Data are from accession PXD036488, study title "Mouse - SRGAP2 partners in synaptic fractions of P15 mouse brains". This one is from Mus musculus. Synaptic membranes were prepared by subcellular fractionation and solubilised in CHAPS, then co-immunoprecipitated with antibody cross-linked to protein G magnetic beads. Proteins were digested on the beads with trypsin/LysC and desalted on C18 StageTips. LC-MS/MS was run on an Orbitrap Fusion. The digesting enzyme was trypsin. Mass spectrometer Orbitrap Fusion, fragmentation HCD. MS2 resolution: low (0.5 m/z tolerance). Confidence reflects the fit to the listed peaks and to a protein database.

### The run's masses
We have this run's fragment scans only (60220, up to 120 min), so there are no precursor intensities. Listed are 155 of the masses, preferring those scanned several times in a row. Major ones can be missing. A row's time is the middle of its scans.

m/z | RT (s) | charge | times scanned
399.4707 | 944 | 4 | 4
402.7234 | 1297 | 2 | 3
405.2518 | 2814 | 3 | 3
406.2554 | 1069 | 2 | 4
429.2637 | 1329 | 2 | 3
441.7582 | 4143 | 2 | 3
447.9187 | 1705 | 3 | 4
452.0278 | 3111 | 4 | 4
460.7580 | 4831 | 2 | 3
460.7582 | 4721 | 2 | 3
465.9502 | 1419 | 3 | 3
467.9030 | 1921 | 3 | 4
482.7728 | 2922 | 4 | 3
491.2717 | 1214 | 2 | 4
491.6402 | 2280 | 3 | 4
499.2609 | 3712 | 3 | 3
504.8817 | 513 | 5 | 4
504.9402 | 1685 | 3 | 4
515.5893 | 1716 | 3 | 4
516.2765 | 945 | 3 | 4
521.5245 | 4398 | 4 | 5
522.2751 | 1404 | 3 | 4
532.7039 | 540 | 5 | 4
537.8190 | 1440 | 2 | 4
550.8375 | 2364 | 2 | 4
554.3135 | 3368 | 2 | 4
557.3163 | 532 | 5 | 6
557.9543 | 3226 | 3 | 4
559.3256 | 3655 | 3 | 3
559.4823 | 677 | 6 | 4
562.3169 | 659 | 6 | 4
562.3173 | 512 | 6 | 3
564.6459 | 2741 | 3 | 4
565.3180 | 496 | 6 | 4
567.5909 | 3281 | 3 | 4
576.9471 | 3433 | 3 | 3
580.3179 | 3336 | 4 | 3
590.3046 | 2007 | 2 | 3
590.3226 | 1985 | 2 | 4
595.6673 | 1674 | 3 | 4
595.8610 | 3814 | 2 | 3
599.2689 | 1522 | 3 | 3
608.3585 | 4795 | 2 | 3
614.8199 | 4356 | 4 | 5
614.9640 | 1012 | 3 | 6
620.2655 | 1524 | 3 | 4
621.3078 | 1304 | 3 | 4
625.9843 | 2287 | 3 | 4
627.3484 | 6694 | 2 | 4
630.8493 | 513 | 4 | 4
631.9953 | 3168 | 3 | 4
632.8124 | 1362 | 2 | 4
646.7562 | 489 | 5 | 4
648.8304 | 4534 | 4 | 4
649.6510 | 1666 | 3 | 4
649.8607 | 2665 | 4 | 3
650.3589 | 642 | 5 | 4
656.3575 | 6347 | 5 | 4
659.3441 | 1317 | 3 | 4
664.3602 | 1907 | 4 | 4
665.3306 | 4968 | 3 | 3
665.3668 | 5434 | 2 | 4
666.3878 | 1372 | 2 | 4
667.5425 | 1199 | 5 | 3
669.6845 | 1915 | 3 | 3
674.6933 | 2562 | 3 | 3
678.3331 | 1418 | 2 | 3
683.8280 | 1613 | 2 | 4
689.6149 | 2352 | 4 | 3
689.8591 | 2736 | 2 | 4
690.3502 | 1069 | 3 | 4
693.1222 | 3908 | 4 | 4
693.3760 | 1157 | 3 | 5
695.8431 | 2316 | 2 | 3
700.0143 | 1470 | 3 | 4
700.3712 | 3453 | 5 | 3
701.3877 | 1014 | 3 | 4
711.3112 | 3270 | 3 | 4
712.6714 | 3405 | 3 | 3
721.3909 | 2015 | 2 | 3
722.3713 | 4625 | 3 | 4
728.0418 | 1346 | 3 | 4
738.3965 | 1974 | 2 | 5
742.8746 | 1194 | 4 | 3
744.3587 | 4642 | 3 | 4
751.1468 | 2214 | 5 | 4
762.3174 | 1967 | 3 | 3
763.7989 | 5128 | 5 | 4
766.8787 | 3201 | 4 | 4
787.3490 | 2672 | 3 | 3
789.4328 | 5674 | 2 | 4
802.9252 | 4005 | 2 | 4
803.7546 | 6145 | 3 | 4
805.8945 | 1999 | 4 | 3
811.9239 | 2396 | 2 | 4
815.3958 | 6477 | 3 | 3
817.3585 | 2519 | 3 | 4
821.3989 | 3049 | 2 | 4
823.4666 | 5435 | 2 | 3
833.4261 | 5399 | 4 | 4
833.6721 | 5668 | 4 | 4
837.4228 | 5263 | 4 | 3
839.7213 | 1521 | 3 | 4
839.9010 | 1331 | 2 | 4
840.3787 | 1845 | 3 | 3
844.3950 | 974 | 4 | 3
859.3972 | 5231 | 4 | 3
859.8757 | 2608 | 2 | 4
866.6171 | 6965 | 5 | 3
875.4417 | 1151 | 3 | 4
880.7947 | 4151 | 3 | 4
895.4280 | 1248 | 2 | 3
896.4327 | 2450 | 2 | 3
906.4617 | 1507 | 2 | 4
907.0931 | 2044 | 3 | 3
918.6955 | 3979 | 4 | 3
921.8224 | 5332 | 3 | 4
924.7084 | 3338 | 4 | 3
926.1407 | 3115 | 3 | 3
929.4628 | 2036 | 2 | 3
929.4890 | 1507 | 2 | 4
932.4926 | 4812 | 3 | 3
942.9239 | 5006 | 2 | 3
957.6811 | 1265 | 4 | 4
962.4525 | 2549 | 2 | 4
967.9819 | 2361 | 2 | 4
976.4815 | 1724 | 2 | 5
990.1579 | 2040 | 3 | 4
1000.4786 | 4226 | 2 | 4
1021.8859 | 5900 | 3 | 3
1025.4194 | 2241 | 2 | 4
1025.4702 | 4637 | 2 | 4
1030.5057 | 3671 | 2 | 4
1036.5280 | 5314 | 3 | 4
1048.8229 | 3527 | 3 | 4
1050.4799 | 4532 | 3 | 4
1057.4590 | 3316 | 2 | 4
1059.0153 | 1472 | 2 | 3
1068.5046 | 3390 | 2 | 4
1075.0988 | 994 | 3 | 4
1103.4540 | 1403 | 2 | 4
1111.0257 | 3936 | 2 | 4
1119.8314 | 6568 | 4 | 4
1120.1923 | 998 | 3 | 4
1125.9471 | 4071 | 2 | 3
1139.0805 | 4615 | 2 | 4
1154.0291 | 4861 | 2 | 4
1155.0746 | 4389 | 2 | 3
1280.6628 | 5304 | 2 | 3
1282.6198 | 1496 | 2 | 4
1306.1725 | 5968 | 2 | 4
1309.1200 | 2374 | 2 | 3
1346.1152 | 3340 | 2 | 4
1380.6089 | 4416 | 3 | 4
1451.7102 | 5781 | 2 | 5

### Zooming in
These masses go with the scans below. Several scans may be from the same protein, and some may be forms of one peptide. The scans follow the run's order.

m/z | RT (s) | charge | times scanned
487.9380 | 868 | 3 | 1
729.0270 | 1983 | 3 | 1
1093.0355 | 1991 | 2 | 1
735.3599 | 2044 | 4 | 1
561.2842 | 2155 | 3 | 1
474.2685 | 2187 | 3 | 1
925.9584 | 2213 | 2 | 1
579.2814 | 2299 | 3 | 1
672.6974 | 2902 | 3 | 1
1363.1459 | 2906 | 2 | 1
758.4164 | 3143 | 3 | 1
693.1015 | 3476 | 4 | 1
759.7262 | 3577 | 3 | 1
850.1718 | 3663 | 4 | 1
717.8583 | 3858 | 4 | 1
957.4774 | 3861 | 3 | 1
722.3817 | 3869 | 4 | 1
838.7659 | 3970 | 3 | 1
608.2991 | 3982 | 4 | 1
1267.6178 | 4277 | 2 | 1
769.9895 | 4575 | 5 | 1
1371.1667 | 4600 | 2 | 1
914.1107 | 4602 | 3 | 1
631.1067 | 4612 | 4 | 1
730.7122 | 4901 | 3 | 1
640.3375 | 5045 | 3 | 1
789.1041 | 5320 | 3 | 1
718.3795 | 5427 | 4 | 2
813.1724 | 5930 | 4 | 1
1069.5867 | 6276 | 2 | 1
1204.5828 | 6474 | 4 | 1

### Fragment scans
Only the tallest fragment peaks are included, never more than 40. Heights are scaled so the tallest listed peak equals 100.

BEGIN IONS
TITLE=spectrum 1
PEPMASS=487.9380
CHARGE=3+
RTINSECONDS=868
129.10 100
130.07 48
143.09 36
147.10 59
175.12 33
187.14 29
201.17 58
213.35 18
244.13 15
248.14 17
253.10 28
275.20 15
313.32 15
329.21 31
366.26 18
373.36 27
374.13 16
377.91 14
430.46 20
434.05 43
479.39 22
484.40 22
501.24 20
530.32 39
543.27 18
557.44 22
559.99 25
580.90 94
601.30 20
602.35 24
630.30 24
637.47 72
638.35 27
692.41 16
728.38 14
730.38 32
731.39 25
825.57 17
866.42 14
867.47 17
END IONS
Ranking:
- KDMLNEETKILK (prob. 99%)
From: Fc receptor-like 5 (Fcrl5, B2RQM8)
Fragment matches:
mz,ion
129.10,y1-18
147.10,y1
187.14,y3^2+
244.13,b2
366.26,y6^2+ or b6^2+
373.36,y3
484.40,y4-17
501.24,y4
602.35,y5 or b5

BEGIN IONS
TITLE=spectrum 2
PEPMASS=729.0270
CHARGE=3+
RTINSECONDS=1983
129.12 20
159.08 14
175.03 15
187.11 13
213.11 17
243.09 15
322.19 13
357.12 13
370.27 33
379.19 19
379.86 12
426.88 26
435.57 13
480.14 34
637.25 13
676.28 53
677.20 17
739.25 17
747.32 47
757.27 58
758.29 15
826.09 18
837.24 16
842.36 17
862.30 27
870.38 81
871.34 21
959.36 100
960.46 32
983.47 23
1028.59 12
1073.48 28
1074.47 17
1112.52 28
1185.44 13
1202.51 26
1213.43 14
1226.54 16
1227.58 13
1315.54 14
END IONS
Ranking:
- QRQENTIIENPDAPQEFR (prob. 99%)
From: Brefeldin A-inhibited guanine nucleotide-exchange protein 3 (Arfgef3, Q3UGY8)
Fragment matches:
mz,ion
175.03,y1
322.19,y2
370.27,b6-18^2+
379.19,b6^2+
435.57,b7^2+
480.14,y8^2+
676.28,y5
677.20,y5 M+1
739.25,b6-18
747.32,y6
757.27,b6
758.29,b6 M+1
842.36,a7
862.30,y7
870.38,b7
871.34,b7 M+1
959.36,y8
960.46,y8 M+1
983.47,b8
1073.48,y9
1074.47,y9 M+1
1112.52,b9
1185.44,y10-17
1202.51,y10
1226.54,b10
1227.58,b10 M+1
1315.54,y11

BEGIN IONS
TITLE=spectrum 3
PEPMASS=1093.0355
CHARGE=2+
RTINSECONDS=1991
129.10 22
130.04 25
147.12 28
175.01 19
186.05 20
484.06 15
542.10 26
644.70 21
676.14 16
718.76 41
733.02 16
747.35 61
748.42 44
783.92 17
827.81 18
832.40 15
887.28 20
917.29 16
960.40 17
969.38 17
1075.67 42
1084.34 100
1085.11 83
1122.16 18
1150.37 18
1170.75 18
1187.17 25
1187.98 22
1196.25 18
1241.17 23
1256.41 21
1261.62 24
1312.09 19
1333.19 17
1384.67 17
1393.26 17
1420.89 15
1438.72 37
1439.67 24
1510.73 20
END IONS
Same neutral mass as scan 2, in a different charge state and at about the same time. Shared peaks include that scan's y1, y5 and y6.
Ranking:
- QRQENTIIENPDAPQEFR (prob. 90%)
From: Brefeldin A-inhibited guanine nucleotide-exchange protein 3 (Arfgef3, Q3UGY8)
Fragment matches:
mz,ion
175.01,y1
542.10,b4
676.14,y5
747.35,y6
887.28,y15^2+
1084.34,prec-18^2+
1438.72,b12
1439.67,b12 M+1

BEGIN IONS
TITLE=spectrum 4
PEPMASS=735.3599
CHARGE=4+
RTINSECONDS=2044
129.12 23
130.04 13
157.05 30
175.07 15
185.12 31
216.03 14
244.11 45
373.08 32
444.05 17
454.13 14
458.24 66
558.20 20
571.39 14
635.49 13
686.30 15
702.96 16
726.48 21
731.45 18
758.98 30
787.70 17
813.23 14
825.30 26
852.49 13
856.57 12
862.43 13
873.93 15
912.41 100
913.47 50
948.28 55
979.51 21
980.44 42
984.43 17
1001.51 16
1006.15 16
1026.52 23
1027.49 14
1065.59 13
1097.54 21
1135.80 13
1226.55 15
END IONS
Ranking: no peptide assigned

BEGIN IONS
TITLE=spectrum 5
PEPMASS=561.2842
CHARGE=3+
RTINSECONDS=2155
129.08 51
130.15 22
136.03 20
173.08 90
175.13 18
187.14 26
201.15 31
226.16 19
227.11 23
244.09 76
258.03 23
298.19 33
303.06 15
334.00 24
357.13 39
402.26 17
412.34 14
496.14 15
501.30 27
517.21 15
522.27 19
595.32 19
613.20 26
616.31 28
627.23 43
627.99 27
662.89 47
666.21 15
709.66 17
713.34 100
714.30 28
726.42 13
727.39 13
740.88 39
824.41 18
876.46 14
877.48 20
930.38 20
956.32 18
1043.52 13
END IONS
Ranking:
- VSEPEAIDQPDVVQR (prob. 99%)
From: Brefeldin A-inhibited guanine nucleotide-exchange protein 3 (Arfgef3, Q3UGY8)
Fragment matches:
mz,ion
175.13,y1
187.14,b2
303.06,y2
357.13,y6^2+
402.26,y3
412.34,b8-18^2+ or y7-18^2+
501.30,y4
595.32,b6-18
613.20,b6
616.31,y5
713.34,y6
714.30,y6 M+1
726.42,b7
824.41,y7-17
956.32,y8

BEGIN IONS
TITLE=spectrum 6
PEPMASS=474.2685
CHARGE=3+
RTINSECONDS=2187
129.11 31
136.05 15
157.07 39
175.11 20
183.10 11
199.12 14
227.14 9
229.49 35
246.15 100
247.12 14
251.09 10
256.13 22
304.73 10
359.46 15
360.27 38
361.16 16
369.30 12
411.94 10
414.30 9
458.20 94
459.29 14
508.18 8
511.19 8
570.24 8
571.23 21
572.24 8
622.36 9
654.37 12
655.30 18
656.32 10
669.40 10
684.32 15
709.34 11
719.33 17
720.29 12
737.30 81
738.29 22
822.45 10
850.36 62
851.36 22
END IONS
Ranking:
- SLRGPPELLPDAR (prob. 99%)
From: Rho guanine nucleotide exchange factor 33 (Arhgef33, Q8BW86)
Fragment matches:
mz,ion
157.07,y1-18
175.11,y1
183.10,b2-18
229.49,y4^2+
246.15,y2
256.13,b5^2+
304.73,b6^2+
360.27,b7-18^2+
361.16,y3
369.30,b7^2+
414.30,b4
458.20,y4
459.29,y4 M+1
511.19,b5
571.23,y5
572.24,y5 M+1
684.32,y6
719.33,b7-18
737.30,b7
738.29,b7 M+1
850.36,b8
851.36,b8 M+1

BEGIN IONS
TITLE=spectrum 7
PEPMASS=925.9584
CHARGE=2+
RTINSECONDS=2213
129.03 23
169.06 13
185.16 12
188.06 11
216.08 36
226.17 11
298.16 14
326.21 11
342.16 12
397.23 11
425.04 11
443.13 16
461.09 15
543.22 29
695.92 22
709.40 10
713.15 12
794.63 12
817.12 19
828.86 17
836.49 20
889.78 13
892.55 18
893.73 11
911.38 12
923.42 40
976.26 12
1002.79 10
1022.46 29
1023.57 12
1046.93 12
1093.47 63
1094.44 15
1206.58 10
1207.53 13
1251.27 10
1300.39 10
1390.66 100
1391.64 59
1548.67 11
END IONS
Ranking:
- NTSGTPSIAVSGTSLSSER (prob. 90%)
From: Synaptotagmin-like protein 5 (Sytl5, Q80T23)
Fragment matches:
mz,ion
188.06,a2
216.08,b2
342.16,b4-18
443.13,b5-18
461.09,b5
695.92,y14^2+
836.49,y8
911.38,b10-17
923.42,y9
1022.46,y10
1023.57,y10 M+1
1093.47,y11
1094.44,y11 M+1
1206.58,y12
1390.66,y14
1391.64,y14 M+1
1548.67,y16

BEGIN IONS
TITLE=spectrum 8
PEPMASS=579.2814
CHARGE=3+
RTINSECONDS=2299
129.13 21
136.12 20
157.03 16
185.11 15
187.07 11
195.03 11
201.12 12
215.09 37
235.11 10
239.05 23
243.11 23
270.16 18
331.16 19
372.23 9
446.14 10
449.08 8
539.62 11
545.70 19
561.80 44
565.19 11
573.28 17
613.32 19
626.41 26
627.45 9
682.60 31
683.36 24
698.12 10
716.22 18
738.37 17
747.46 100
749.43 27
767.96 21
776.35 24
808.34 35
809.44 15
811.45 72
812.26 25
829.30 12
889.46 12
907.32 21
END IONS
Ranking:
- LEELEPESREYWR (prob. 99%)
From: Large ribosomal subunit protein mL54 (Mrpl54, Q9CPW3)
Fragment matches:
mz,ion
136.12,Imm-Y
157.03,y1-18
215.09,a2
243.11,b2
372.23,b3
449.08,y6^2+
561.80,y8^2+
573.28,prec-18^3+
626.41,y9^2+
682.60,y10^2+
747.46,y11^2+
811.45,y12^2+

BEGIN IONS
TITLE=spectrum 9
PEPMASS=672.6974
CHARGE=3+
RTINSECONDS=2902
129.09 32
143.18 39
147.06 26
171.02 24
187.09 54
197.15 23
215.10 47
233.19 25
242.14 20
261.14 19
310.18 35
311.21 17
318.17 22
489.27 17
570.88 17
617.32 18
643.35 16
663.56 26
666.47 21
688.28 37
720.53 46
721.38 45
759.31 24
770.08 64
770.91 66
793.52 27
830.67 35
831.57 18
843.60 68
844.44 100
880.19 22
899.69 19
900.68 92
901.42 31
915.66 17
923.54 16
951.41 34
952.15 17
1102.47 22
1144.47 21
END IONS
Ranking:
- AVFLAAQKEADLAAQAEAAK (prob. 99%)
From: Large ribosomal subunit protein uL11m (Mrpl11, Q9CQF0)
Fragment matches:
mz,ion
129.09,y1-18
143.18,a2
147.06,y1
171.02,b2
318.17,b3
489.27,y5
617.32,y6
688.28,y7
759.31,y8
793.52,y16^2+
923.54,y18^2+
1144.47,b11

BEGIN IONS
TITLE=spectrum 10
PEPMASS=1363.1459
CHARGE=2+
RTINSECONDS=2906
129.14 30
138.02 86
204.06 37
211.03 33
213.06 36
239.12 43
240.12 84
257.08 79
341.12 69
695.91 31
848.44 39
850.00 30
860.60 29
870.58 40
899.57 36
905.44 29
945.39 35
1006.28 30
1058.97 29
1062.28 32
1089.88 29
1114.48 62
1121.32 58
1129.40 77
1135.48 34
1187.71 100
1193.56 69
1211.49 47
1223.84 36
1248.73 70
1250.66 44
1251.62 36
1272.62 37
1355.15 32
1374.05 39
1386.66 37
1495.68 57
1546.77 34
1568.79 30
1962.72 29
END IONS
Ranking:
- VLQKPSVFGSDSDDDETSVSESLQR (prob. 90%)
From: Nuclear speckle splicing regulatory protein 1 (Nsrp1, Q5NCR9)
Fragment matches:
mz,ion
213.06,b2
341.12,b3
860.60,b16^2+
899.57,b8
905.44,y8
1006.28,y9
1129.40,y21^2+
1135.48,y10
1250.66,y11
1251.62,y11 M+1

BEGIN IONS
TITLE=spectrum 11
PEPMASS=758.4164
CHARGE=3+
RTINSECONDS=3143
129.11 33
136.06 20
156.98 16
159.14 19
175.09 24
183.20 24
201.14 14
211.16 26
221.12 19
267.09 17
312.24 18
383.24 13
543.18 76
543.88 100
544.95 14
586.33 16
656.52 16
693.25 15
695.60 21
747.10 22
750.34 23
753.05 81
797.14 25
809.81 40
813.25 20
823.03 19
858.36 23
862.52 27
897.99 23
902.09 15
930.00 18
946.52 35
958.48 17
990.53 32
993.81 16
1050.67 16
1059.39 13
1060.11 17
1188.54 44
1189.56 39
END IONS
Ranking:
- RPEPAQPPISDARSDLLAAIR (prob. 99%)
From: Actin-binding protein WASF3 (Wasf3, Q8VHI6)
Fragment matches:
mz,ion
129.11,a1
156.98,y1-18
175.09,y1
383.24,b3
543.18,y5
656.52,y6
809.81,b15^2+
858.36,y8
897.99,y17^2+
946.52,y18^2+
958.48,a9 or b18^2+
993.81,b19^2+
1059.39,y20^2+
1188.54,b11
1189.56,b11 M+1

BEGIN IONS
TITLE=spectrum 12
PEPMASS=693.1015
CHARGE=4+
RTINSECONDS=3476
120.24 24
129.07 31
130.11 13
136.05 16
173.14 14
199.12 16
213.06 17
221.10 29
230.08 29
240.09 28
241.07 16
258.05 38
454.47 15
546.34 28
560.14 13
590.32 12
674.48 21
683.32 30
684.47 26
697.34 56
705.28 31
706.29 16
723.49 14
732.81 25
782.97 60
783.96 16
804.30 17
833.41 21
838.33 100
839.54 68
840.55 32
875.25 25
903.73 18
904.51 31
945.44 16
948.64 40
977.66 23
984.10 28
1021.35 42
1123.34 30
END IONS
Ranking:
- QEPGLGFSFELTEQQKEFQATARK (prob. 90%)
From: Medium-chain specific acyl-CoA dehydrogenase, mitochondrial (Acadm, P45952)
Fragment matches:
mz,ion
120.24,Imm-F
129.07,y1-18
230.08,a2
240.09,b2-18
258.05,b2
546.34,y5
560.14,y14^3+
674.48,y6
723.49,y12-18^2+
732.81,y12^2+
838.33,y22^3+
875.25,b23^3+ or y23-18^3+
945.44,b9-18
977.66,y16^2+
1021.35,y17^2+
1123.34,y19^2+

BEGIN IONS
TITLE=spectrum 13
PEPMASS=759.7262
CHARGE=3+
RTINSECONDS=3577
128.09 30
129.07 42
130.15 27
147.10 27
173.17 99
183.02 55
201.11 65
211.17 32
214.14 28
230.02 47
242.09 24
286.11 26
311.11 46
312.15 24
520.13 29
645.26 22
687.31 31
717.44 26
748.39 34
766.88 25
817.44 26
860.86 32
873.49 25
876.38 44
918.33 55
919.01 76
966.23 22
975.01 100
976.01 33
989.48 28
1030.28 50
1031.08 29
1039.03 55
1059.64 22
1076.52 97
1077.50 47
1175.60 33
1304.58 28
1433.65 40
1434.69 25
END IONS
Ranking:
- VTQLDSTVEEVSLQDINMKK (prob. 99%)
From: Actin-binding protein WASF3 (Wasf3, Q8VHI6)
Fragment matches:
mz,ion
129.07,y1-18
147.10,y1
173.17,a2
183.02,b2-18
201.11,b2
311.11,b3-18
520.13,y4
645.26,b12^2+
717.44,y12^2+
748.39,y6
766.88,y13^2+
817.44,y14^2+
860.86,y15^2+
876.38,y7
918.33,y16^2+
966.23,y17-18^2+
975.01,y17^2+
989.48,y8
1039.03,y18^2+
1076.52,y9
1077.50,y9 M+1
1175.60,y10
1304.58,y11
1433.65,y12
1434.69,y12 M+1

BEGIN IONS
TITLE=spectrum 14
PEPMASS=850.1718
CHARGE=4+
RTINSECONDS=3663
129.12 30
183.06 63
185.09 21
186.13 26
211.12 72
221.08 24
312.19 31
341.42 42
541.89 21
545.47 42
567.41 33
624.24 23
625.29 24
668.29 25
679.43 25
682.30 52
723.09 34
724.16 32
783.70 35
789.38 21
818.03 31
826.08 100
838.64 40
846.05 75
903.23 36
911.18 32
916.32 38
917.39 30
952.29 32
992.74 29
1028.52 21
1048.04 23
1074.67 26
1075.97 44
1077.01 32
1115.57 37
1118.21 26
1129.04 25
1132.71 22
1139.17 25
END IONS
Ranking:
- KRSDSSTY[Phospho]ELDTIQQHQAFLSSLHASVLR (prob. 25%)
- KRSDS[Phospho]STYELDTIQQHQAFLSSLHASVLR (prob. 20%)
- KRSDSS[Phospho]TYELDTIQQHQAFLSSLHASVLR (prob. 20%)
- KRS[Phospho]DSSTYELDTIQQHQAFLSSLHASVLR (prob. 10%)
The peaks do not settle the modification site.
From: Membrane-associated phosphatidylinositol transfer protein 2 (Pitpnm2, Q6ZPQ6), if the peptide is right
Fragment matches for the first candidate:
mz,ion
541.89,y10^2+
545.47,y5
624.24,b10^2+
679.43,y18^3+
682.30,y6
783.70,y14^2+
846.05,prec-18^4+
1075.97,y19^2+
1132.71,y20^2+

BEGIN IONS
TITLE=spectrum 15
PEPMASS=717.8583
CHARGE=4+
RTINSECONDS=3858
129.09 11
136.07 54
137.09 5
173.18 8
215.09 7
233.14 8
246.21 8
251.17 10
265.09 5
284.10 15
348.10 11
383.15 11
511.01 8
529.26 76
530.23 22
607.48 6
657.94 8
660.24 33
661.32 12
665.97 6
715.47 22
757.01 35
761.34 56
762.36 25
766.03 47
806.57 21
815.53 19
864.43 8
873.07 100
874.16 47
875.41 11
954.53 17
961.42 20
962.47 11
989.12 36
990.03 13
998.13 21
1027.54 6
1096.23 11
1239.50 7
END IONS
Ranking:
- KASQSQLFHSVTDTVDYSLTMPGEVK (prob. 99%)
From: Brefeldin A-inhibited guanine nucleotide-exchange protein 3 (Arfgef3, Q3UGY8)
Fragment matches:
mz,ion
129.09,y1-18
136.07,Imm-Y
246.21,y2
265.09,y5^2+
511.01,b14^3+
529.26,y5
530.23,y5 M+1
607.48,b11^2+
657.94,b12^2+
660.24,y6
661.32,y6 M+1
665.97,b18^3+
715.47,b13^2+
757.01,b14-18^2+
761.34,y7
762.36,y7 M+1
766.03,b14^2+
806.57,b15-18^2+
815.53,b15^2+
873.07,b16^2+
954.53,b17^2+
961.42,y9
962.47,y9 M+1
998.13,b18^2+
1027.54,b9
1096.23,b20-18^2+
1239.50,y11

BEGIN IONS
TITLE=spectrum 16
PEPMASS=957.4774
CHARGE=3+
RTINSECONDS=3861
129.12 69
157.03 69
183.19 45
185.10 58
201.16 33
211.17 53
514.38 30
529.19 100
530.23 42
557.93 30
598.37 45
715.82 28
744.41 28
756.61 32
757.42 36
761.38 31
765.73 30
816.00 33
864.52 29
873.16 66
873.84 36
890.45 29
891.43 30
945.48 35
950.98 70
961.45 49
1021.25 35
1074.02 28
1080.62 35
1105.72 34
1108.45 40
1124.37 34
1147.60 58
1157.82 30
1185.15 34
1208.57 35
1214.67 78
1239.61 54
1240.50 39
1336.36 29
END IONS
Ranking:
- KASQSQLFHSVTDTVDYSLTMPGEVK via the M+2 peak (prob. 85%)
From: Brefeldin A-inhibited guanine nucleotide-exchange protein 3 (Arfgef3, Q3UGY8)
Fragment matches:
mz,ion
129.12,y1-18
514.38,b9^2+
529.19,y5
530.23,y5 M+1
557.93,b10^2+
715.82,b13^2+
744.41,y7-17
761.38,y7
765.73,b14^2+
873.16,b16^2+
890.45,b8
950.98,prec-18^3+
961.45,y9
1124.37,y10
1239.61,y11
1240.50,y11 M+1

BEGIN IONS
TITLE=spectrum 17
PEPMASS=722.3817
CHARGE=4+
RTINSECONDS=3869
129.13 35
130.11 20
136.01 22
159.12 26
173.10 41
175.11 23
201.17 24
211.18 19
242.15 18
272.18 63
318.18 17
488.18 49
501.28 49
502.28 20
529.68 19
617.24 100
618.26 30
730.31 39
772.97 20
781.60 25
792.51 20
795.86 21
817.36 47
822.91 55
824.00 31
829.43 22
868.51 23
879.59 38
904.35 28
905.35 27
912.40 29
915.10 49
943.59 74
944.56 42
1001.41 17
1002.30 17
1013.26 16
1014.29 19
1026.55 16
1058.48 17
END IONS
Ranking:
- IMKEILGSPQRLYDLAGPSSIESEPR (prob. 99%)
From: Brefeldin A-inhibited guanine nucleotide-exchange protein 3 (Arfgef3, Q3UGY8)
Fragment matches:
mz,ion
136.01,Imm-Y
175.11,y1
201.17,y3^2+
272.18,y2
488.18,y4
501.28,y9^2+
529.68,y10^2+
617.24,y5
618.26,y5 M+1
730.31,y6
795.86,y22^3+
817.36,y7
822.91,b14^2+
829.43,b23^3+
879.59,b15^2+
904.35,y8
915.10,b16^2+
943.59,b17^2+
1001.41,y9
1026.55,b19-18^2+
1058.48,y10

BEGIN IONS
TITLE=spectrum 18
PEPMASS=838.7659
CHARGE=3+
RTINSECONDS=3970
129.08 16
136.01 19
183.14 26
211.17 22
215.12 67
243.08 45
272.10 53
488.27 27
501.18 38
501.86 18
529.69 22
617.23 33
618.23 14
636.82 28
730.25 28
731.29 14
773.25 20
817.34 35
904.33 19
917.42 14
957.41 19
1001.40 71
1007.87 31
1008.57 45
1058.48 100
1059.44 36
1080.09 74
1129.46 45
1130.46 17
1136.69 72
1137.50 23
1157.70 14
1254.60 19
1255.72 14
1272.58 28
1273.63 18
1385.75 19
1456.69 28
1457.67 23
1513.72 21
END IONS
Against scan 17, this peptide measures about 372.22 Da lighter. The peaks in common include that scan's y5, y6, y7, y8, y9, y9^2+, y10 and y10^2+. Moved by the same mass, divided by the ion's charge: scan 17's b14^2+ to 636.82 (b11^2+ here).
Ranking:
- EILGSPQRLYDLAGPSSIESEPR (prob. 99%)
From: Brefeldin A-inhibited guanine nucleotide-exchange protein 3 (Arfgef3, Q3UGY8)
Fragment matches:
mz,ion
136.01,Imm-Y
215.12,a2
243.08,b2
272.10,y2
488.27,y4
501.18,y9^2+
529.69,y10^2+
617.23,y5
618.23,y5 M+1
636.82,b11^2+
730.25,y6
731.29,y6 M+1
817.34,y7
904.33,y8
1001.40,y9
1007.87,y18^2+
1058.48,y10
1059.44,y10 M+1
1080.09,y20^2+
1129.46,y11
1130.46,y11 M+1
1136.69,y21^2+
1157.70,b10
1254.60,b11-18
1255.72,b11-18 M+1
1272.58,b11
1273.63,b11 M+1
1385.75,b12
1456.69,b13
1457.67,b13 M+1
1513.72,b14

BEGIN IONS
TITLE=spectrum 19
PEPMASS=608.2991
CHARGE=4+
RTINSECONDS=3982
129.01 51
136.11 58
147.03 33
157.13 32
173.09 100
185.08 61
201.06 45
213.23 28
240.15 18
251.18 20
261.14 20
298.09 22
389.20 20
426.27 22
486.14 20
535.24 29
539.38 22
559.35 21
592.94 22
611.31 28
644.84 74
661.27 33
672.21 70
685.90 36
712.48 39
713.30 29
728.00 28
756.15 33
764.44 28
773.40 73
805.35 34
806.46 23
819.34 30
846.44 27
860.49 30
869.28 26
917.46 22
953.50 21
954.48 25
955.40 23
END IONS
Ranking:
- KEEVADFQLSVDSLLEDNNHK (prob. 90%)
From: Probable arginine--tRNA ligase, mitochondrial (Rars2, Q3U186)
Fragment matches:
mz,ion
129.01,y1-18
147.03,y1
486.14,b4
535.24,y9^2+
592.94,y10^2+
672.21,b6
685.90,y12^2+
756.15,y6
819.34,b7
869.28,y7

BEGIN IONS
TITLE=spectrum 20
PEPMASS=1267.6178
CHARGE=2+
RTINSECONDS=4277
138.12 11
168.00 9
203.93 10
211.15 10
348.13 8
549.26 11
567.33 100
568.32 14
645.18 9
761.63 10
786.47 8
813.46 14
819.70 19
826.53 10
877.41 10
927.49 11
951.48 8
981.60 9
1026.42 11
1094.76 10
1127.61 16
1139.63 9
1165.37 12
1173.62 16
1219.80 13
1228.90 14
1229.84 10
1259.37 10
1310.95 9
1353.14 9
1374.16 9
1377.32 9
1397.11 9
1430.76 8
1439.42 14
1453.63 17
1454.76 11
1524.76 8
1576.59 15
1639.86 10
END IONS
Ranking:
- TSPYSSNGTSVYYTVTSGDPPLLK (prob. 90%)
From: Protein phosphatase 1 regulatory inhibitor subunit 16B (Ppp1r16b, Q8VHQ3)
Fragment matches:
mz,ion
549.26,y5-18
567.33,y5
568.32,y5 M+1
826.53,y8
877.41,b9-18
927.49,y9
1026.42,y10
1127.61,y11
1173.62,y22^2+
1453.63,y13
1454.76,y13 M+1
1639.86,y15

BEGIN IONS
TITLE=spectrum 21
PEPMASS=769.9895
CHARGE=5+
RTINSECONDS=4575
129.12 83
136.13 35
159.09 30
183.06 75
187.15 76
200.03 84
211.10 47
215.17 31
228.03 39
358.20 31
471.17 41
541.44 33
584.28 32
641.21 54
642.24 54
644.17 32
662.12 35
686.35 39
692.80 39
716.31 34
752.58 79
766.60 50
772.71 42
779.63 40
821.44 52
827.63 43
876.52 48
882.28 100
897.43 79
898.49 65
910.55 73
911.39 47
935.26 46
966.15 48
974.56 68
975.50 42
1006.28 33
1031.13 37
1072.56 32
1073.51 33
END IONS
Ranking:
- QVFLATWKDIPNENELQFQIKECHLNADTVSSK (prob. 90%)
From: AP-2 complex subunit beta (Ap2b1, Q9DBG3)
Fragment matches:
mz,ion
129.12,y1-18
159.09,Imm-W
200.03,a2
228.03,b2
766.60,prec-18^5+
821.44,y8
882.28,y23^3+
910.55,y16^2+
974.56,b8 or y17^2+
1031.13,y18^2+

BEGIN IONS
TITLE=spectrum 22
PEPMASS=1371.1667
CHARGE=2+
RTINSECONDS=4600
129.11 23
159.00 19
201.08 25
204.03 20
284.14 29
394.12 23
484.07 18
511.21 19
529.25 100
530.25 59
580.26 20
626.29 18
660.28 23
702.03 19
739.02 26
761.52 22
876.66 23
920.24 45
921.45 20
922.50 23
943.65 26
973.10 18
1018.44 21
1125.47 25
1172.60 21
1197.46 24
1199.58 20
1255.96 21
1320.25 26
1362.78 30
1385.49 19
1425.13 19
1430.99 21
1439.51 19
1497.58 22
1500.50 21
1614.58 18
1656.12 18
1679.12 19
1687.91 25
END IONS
Ranking:
- ASQSQLFHSVTDTVDYSLTMPGEVK via the M+1 peak (prob. 90%)
From: Brefeldin A-inhibited guanine nucleotide-exchange protein 3 (Arfgef3, Q3UGY8)
Fragment matches:
mz,ion
129.11,y1-18
159.00,b2
484.07,b5-18
511.21,y5-18
529.25,y5
660.28,y6
702.03,b13^2+
761.52,y7
1385.49,b13-17
1439.51,y13

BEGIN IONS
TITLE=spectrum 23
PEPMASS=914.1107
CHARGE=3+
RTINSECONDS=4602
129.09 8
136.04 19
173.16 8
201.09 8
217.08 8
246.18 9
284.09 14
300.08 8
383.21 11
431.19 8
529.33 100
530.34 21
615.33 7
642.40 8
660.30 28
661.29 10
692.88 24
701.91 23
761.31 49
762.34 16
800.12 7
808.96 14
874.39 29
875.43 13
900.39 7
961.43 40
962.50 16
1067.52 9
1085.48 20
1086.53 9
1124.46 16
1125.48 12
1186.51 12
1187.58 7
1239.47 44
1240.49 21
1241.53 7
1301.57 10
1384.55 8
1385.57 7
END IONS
Relative to scan 15, this peptide measures about 128.09 Da lighter. Shared peaks include scan 15's y2, y5, y6, y7, y9 and y11. Moved by the same mass, divided by the ion's charge: that scan's b14^2+ to 701.91 (b13^2+ here), b16^2+ to 808.96 (b15^2+ here).
Ranking:
- ASQSQLFHSVTDTVDYSLTMPGEVK (prob. 99%)
From: Brefeldin A-inhibited guanine nucleotide-exchange protein 3 (Arfgef3, Q3UGY8)
Fragment matches:
mz,ion
129.09,y1-18
136.04,Imm-Y
217.08,y4^2+
246.18,y2
529.33,y5
530.34,y5 M+1
615.33,b6
660.30,y6
661.29,y6 M+1
692.88,b13-18^2+
701.91,b13^2+
761.31,y7
808.96,b15^2+
874.39,y8
875.43,y8 M+1
961.43,y9
962.50,y9 M+1
1067.52,b10-18
1085.48,b10
1086.53,b10 M+1
1124.46,y10
1125.48,y10 M+1
1186.51,b11
1187.58,b11 M+1
1239.47,y11
1240.49,y11 M+1
1301.57,b12
1384.55,b13-18

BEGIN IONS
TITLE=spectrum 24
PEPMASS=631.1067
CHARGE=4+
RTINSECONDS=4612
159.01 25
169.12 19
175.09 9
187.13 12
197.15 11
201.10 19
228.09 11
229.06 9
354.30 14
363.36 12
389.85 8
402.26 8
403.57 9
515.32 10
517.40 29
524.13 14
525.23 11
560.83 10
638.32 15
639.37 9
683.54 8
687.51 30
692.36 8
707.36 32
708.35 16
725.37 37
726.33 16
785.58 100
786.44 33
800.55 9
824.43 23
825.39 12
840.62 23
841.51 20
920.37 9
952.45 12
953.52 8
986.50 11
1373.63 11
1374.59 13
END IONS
Ranking:
- ARLPSLSVQPVSNADWVWLVKR (prob. 99%)
From: Brefeldin A-inhibited guanine nucleotide-exchange protein 3 (Arfgef3, Q3UGY8)
Fragment matches:
mz,ion
159.01,Imm-W
175.09,y1
228.09,b2
363.36,b7^2+
402.26,y3
515.32,y4
524.13,y13^3+
638.32,b6
687.51,y11^2+
707.36,b7-18
725.37,b7
726.33,b7 M+1
785.58,y13^2+
800.55,y6
824.43,b8
825.39,b8 M+1
840.62,y14-18^2+
952.45,b9
953.52,b9 M+1
986.50,y7
1373.63,y11

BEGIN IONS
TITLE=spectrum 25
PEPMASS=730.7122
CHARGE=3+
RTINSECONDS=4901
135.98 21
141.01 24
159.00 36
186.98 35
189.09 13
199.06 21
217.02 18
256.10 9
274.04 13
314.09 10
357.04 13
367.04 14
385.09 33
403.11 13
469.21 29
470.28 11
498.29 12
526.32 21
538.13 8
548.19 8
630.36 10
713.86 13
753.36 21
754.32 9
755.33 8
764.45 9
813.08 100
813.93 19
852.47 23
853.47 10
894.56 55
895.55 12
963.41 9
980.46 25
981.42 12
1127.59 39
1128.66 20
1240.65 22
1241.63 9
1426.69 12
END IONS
Ranking:
- ADSEYPTWLFQVNLGPPKK (prob. 99%)
From: Large ribosomal subunit protein mL54 (Mrpl54, Q9CPW3)
Fragment matches:
mz,ion
135.98,Imm-Y
159.00,Imm-W
186.98,b2
256.10,b3-18
274.04,b3
385.09,b4-18
403.11,b4
469.21,y4
470.28,y4 M+1
526.32,y5
538.13,a5
548.19,b5-18
713.86,y12^2+
753.36,y7
754.32,y7 M+1
764.45,y13^2+
813.08,y14^2+
852.47,y8
853.47,y8 M+1
894.56,y15^2+
980.46,y9
981.42,y9 M+1
1127.59,y10
1128.66,y10 M+1
1240.65,y11
1241.63,y11 M+1
1426.69,y12

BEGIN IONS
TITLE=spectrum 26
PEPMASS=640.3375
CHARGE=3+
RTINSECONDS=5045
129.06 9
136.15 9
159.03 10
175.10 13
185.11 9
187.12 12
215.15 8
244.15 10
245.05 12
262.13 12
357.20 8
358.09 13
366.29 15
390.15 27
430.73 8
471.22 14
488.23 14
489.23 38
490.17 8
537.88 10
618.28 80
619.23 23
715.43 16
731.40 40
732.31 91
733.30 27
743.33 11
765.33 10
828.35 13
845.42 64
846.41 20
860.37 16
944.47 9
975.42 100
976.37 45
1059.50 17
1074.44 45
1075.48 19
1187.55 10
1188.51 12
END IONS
Ranking:
- RGGVTFLEDVLNEVQSR (prob. 99%)
From: Probable arginine--tRNA ligase, mitochondrial (Rars2, Q3U186)
Fragment matches:
mz,ion
129.06,a1
136.15,b3^2+
175.10,y1
244.15,y2-18
245.05,y2-17 or y4^2+
262.13,y2
366.29,b7^2+
390.15,y3
430.73,b8^2+
471.22,b5
488.23,b9^2+
489.23,y4
490.17,y4 M+1
537.88,b10^2+
618.28,y5 or b6
731.40,b7
732.31,y6
733.30,y6 M+1
765.33,b14^2+
828.35,y7-17
845.42,y7
846.41,y7 M+1
860.37,b8
944.47,y8
975.42,b9
976.37,b9 M+1
1059.50,y9
1074.44,b10
1075.48,b10 M+1
1187.55,b11
1188.51,y10

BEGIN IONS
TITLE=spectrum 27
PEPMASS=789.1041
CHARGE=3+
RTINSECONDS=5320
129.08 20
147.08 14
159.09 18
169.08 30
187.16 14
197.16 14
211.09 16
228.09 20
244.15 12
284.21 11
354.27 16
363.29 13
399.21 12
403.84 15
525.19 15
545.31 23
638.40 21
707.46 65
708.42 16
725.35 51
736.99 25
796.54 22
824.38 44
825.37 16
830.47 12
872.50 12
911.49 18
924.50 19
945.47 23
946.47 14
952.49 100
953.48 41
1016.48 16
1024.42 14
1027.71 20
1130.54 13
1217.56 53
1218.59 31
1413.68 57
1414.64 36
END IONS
Relative to scan 24, the neutral mass is about 156.11 Da lighter. Shared peaks include scan 24's b2, b6, b7, b7^2+, b8 and b9. Shifted by that mass, divided by the ion's charge: that scan's y7 to 830.47 (y6 here), y11 to 1217.56 (y10 here), y13^2+ to 707.46 (y12^2+ here).
Ranking:
- ARLPSLSVQPVSNADWVWLVK (prob. 99%)
From: Brefeldin A-inhibited guanine nucleotide-exchange protein 3 (Arfgef3, Q3UGY8)
Fragment matches:
mz,ion
129.08,y1-18
147.08,y1
159.09,Imm-W
211.09,b2-17
228.09,b2
363.29,b7^2+
525.19,b5 or b10^2+
545.31,y4
638.40,b6
707.46,y12^2+
725.35,b7
796.54,a8
824.38,b8
825.37,b8 M+1
830.47,y6
924.50,a9
945.47,y7
946.47,y7 M+1
952.49,b9
953.48,b9 M+1
1016.48,y8
1130.54,y9
1217.56,y10
1218.59,y10 M+1
1413.68,y12
1414.64,y12 M+1

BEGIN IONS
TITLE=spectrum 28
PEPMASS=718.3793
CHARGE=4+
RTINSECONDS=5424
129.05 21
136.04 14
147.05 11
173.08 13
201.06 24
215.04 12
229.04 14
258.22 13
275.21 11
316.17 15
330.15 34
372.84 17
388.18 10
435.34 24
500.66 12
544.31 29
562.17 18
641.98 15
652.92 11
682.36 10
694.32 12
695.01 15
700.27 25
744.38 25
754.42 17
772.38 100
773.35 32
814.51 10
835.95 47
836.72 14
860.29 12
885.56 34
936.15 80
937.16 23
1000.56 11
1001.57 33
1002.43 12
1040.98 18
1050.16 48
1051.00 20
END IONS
Ranking:
- EYRIPLPMTVDEYRIAQLYMIQK (prob. 99%)
From: Membrane-associated phosphatidylinositol transfer protein 2 (Pitpnm2, Q6ZPQ6)
Fragment matches:
mz,ion
129.05,y1-18
136.04,Imm-Y
147.05,y1
258.22,y2-17
275.21,y2
330.15,b5^2+
388.18,y3
435.34,b7^2+
500.66,b8^2+
544.31,b4-18
562.17,b4
682.36,y5
744.38,a6
754.42,b6-18
772.38,b6
773.35,b6 M+1
835.95,y13^2+
860.29,y21^3+ or b21-18^3+
885.56,y14^2+
936.15,y15^2+
1000.56,b8
1001.57,y16^2+
1050.16,y17^2+

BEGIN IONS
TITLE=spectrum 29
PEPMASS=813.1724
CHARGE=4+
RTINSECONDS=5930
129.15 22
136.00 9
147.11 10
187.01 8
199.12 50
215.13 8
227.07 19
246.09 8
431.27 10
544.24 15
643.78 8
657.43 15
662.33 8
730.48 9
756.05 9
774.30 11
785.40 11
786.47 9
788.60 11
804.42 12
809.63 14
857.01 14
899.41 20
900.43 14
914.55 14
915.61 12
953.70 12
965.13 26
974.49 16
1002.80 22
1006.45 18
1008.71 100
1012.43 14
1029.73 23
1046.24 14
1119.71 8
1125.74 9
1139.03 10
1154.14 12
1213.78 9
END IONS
Ranking:
- LLSEERFVSMETDSDEKQLLNQILNAVK (prob. 99%)
From: Brefeldin A-inhibited guanine nucleotide-exchange protein 3 (Arfgef3, Q3UGY8)
Fragment matches:
mz,ion
147.11,y1
199.12,a2
227.07,b2
246.09,y2
431.27,y4
544.24,y5
643.78,y17^3+
657.43,y6
730.48,y19^3+
756.05,y13^2+
785.40,y7
857.01,y15^2+
899.41,y8
900.43,y8 M+1
914.55,y16^2+
965.13,y17^2+
974.49,b8
1008.71,y26^3+
1012.43,y9
1029.73,y18^2+
1046.24,y27^3+
1119.71,b19^2+
1125.74,y10
1139.03,y20^2+

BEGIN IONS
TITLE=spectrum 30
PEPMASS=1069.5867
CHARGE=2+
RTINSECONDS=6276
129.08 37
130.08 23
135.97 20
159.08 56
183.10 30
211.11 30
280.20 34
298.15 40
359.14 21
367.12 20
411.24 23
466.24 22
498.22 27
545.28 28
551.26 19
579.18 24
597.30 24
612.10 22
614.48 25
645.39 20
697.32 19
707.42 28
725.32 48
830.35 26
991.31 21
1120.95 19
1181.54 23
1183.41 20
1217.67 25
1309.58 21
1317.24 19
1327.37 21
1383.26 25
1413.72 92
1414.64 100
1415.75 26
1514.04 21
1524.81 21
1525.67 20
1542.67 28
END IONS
Relative to scan 27, this peptide measures about 227.13 Da lighter. Recurring here: that scan's y4, y6, y10 and y12. Moved by the same mass: scan 27's b6 to 411.24 (b4 here), b7 to 498.22 (b5 here), b8 to 597.30 (b6 here), b9 to 725.32 (b7 here).
Ranking:
- LPSLSVQPVSNADWVWLVK (prob. 99%)
From: Brefeldin A-inhibited guanine nucleotide-exchange protein 3 (Arfgef3, Q3UGY8)
Fragment matches:
mz,ion
129.08,y1-18
159.08,Imm-W
183.10,a2
211.11,b2
280.20,b3-18
298.15,b3
359.14,y3
411.24,b4
498.22,b5
545.28,y4
579.18,b6-18
597.30,b6
697.32,a7
707.42,b7-18 or y12^2+
725.32,b7
830.35,y6
1217.67,y10
1413.72,y12
1414.64,y12 M+1
1524.81,y13-17
1525.67,y13-17 M+1

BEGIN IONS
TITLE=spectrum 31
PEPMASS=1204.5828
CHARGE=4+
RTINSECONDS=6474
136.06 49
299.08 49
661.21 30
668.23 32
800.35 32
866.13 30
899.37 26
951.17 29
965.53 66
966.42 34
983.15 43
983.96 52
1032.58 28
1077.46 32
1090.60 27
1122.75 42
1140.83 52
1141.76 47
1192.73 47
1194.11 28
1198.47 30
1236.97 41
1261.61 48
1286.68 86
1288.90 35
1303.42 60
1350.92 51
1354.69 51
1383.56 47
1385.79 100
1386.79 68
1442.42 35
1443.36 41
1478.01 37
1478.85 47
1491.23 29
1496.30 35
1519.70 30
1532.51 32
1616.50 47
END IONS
Ranking: unknown

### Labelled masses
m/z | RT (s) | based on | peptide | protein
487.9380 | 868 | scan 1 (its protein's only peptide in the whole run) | KDMLNEETKILK | Fcrl5 (rests on one peptide)
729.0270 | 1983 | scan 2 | QRQENTIIENPDAPQEFR | Arfgef3
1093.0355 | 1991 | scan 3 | QRQENTIIENPDAPQEFR | Arfgef3
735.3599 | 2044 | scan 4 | unknown | -
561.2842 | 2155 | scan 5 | VSEPEAIDQPDVVQR | Arfgef3
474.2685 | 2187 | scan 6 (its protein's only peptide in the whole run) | SLRGPPELLPDAR | Arhgef33 (rests on one peptide)
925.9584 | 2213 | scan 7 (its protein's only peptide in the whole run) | NTSGTPSIAVSGTSLSSER | Sytl5 (rests on one peptide)
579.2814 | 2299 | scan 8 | LEELEPESREYWR | Mrpl54
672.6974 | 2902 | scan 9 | AVFLAAQKEADLAAQAEAAK | Mrpl11
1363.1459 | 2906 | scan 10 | VLQKPSVFGSDSDDDETSVSESLQR | Nsrp1
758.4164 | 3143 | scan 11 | RPEPAQPPISDARSDLLAAIR | Wasf3
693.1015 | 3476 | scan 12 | QEPGLGFSFELTEQQKEFQATARK | Acadm
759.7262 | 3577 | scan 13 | VTQLDSTVEEVSLQDINMKK | Wasf3
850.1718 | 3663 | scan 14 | KRSDSSTY[Phospho]ELDTIQQHQAFLSSLHASVLR (only a guess) | Pitpnm2, if the peptide is right
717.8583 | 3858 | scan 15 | KASQSQLFHSVTDTVDYSLTMPGEVK | Arfgef3
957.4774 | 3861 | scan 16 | KASQSQLFHSVTDTVDYSLTMPGEVK via the M+2 peak | Arfgef3
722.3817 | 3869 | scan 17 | IMKEILGSPQRLYDLAGPSSIESEPR | Arfgef3
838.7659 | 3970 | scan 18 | EILGSPQRLYDLAGPSSIESEPR | Arfgef3
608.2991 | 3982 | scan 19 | KEEVADFQLSVDSLLEDNNHK | Rars2
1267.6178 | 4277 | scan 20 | TSPYSSNGTSVYYTVTSGDPPLLK | Ppp1r16b
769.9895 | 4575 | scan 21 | QVFLATWKDIPNENELQFQIKECHLNADTVSSK | Ap2b1
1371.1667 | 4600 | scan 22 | ASQSQLFHSVTDTVDYSLTMPGEVK via the M+1 peak | Arfgef3
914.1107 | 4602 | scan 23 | ASQSQLFHSVTDTVDYSLTMPGEVK | Arfgef3
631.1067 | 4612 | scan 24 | ARLPSLSVQPVSNADWVWLVKR | Arfgef3
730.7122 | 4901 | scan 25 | ADSEYPTWLFQVNLGPPKK | Mrpl54
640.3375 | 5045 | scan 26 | RGGVTFLEDVLNEVQSR | Rars2
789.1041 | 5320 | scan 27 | ARLPSLSVQPVSNADWVWLVK | Arfgef3
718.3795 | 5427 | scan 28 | EYRIPLPMTVDEYRIAQLYMIQK | Pitpnm2
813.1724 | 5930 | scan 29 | LLSEERFVSMETDSDEKQLLNQILNAVK | Arfgef3
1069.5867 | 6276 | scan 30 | LPSLSVQPVSNADWVWLVK | Arfgef3
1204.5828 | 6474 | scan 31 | unknown | -

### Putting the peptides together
- Scans 2, 3, 5, 15, 16, 17, 18, 22, 23, 24, 27, 29 and 30: 10 peptides of Brefeldin A-inhibited guanine nucleotide-exchange protein 3 (Arfgef3, Q3UGY8). These scans cover residues 75-102, 176-193, 365-390, 547-561, 1141-1166 and 1877-1898 of its 2170 residues.
- Scans 8 and 25: 2 peptides of Large ribosomal subunit protein mL54 (Mrpl54, Q9CPW3). These scans cover residues 85-116 of its 135 residues.
- Scans 11 and 13: 2 peptides of Actin-binding protein WASF3 (Wasf3, Q8VHI6). These scans cover residues 80-99 and 428-448 of its 501 residues.
- Scans 19 and 26: 2 peptides of Probable arginine--tRNA ligase, mitochondrial (Rars2, Q3U186). These scans cover residues 36-56 and 387-403 of its 578 residues.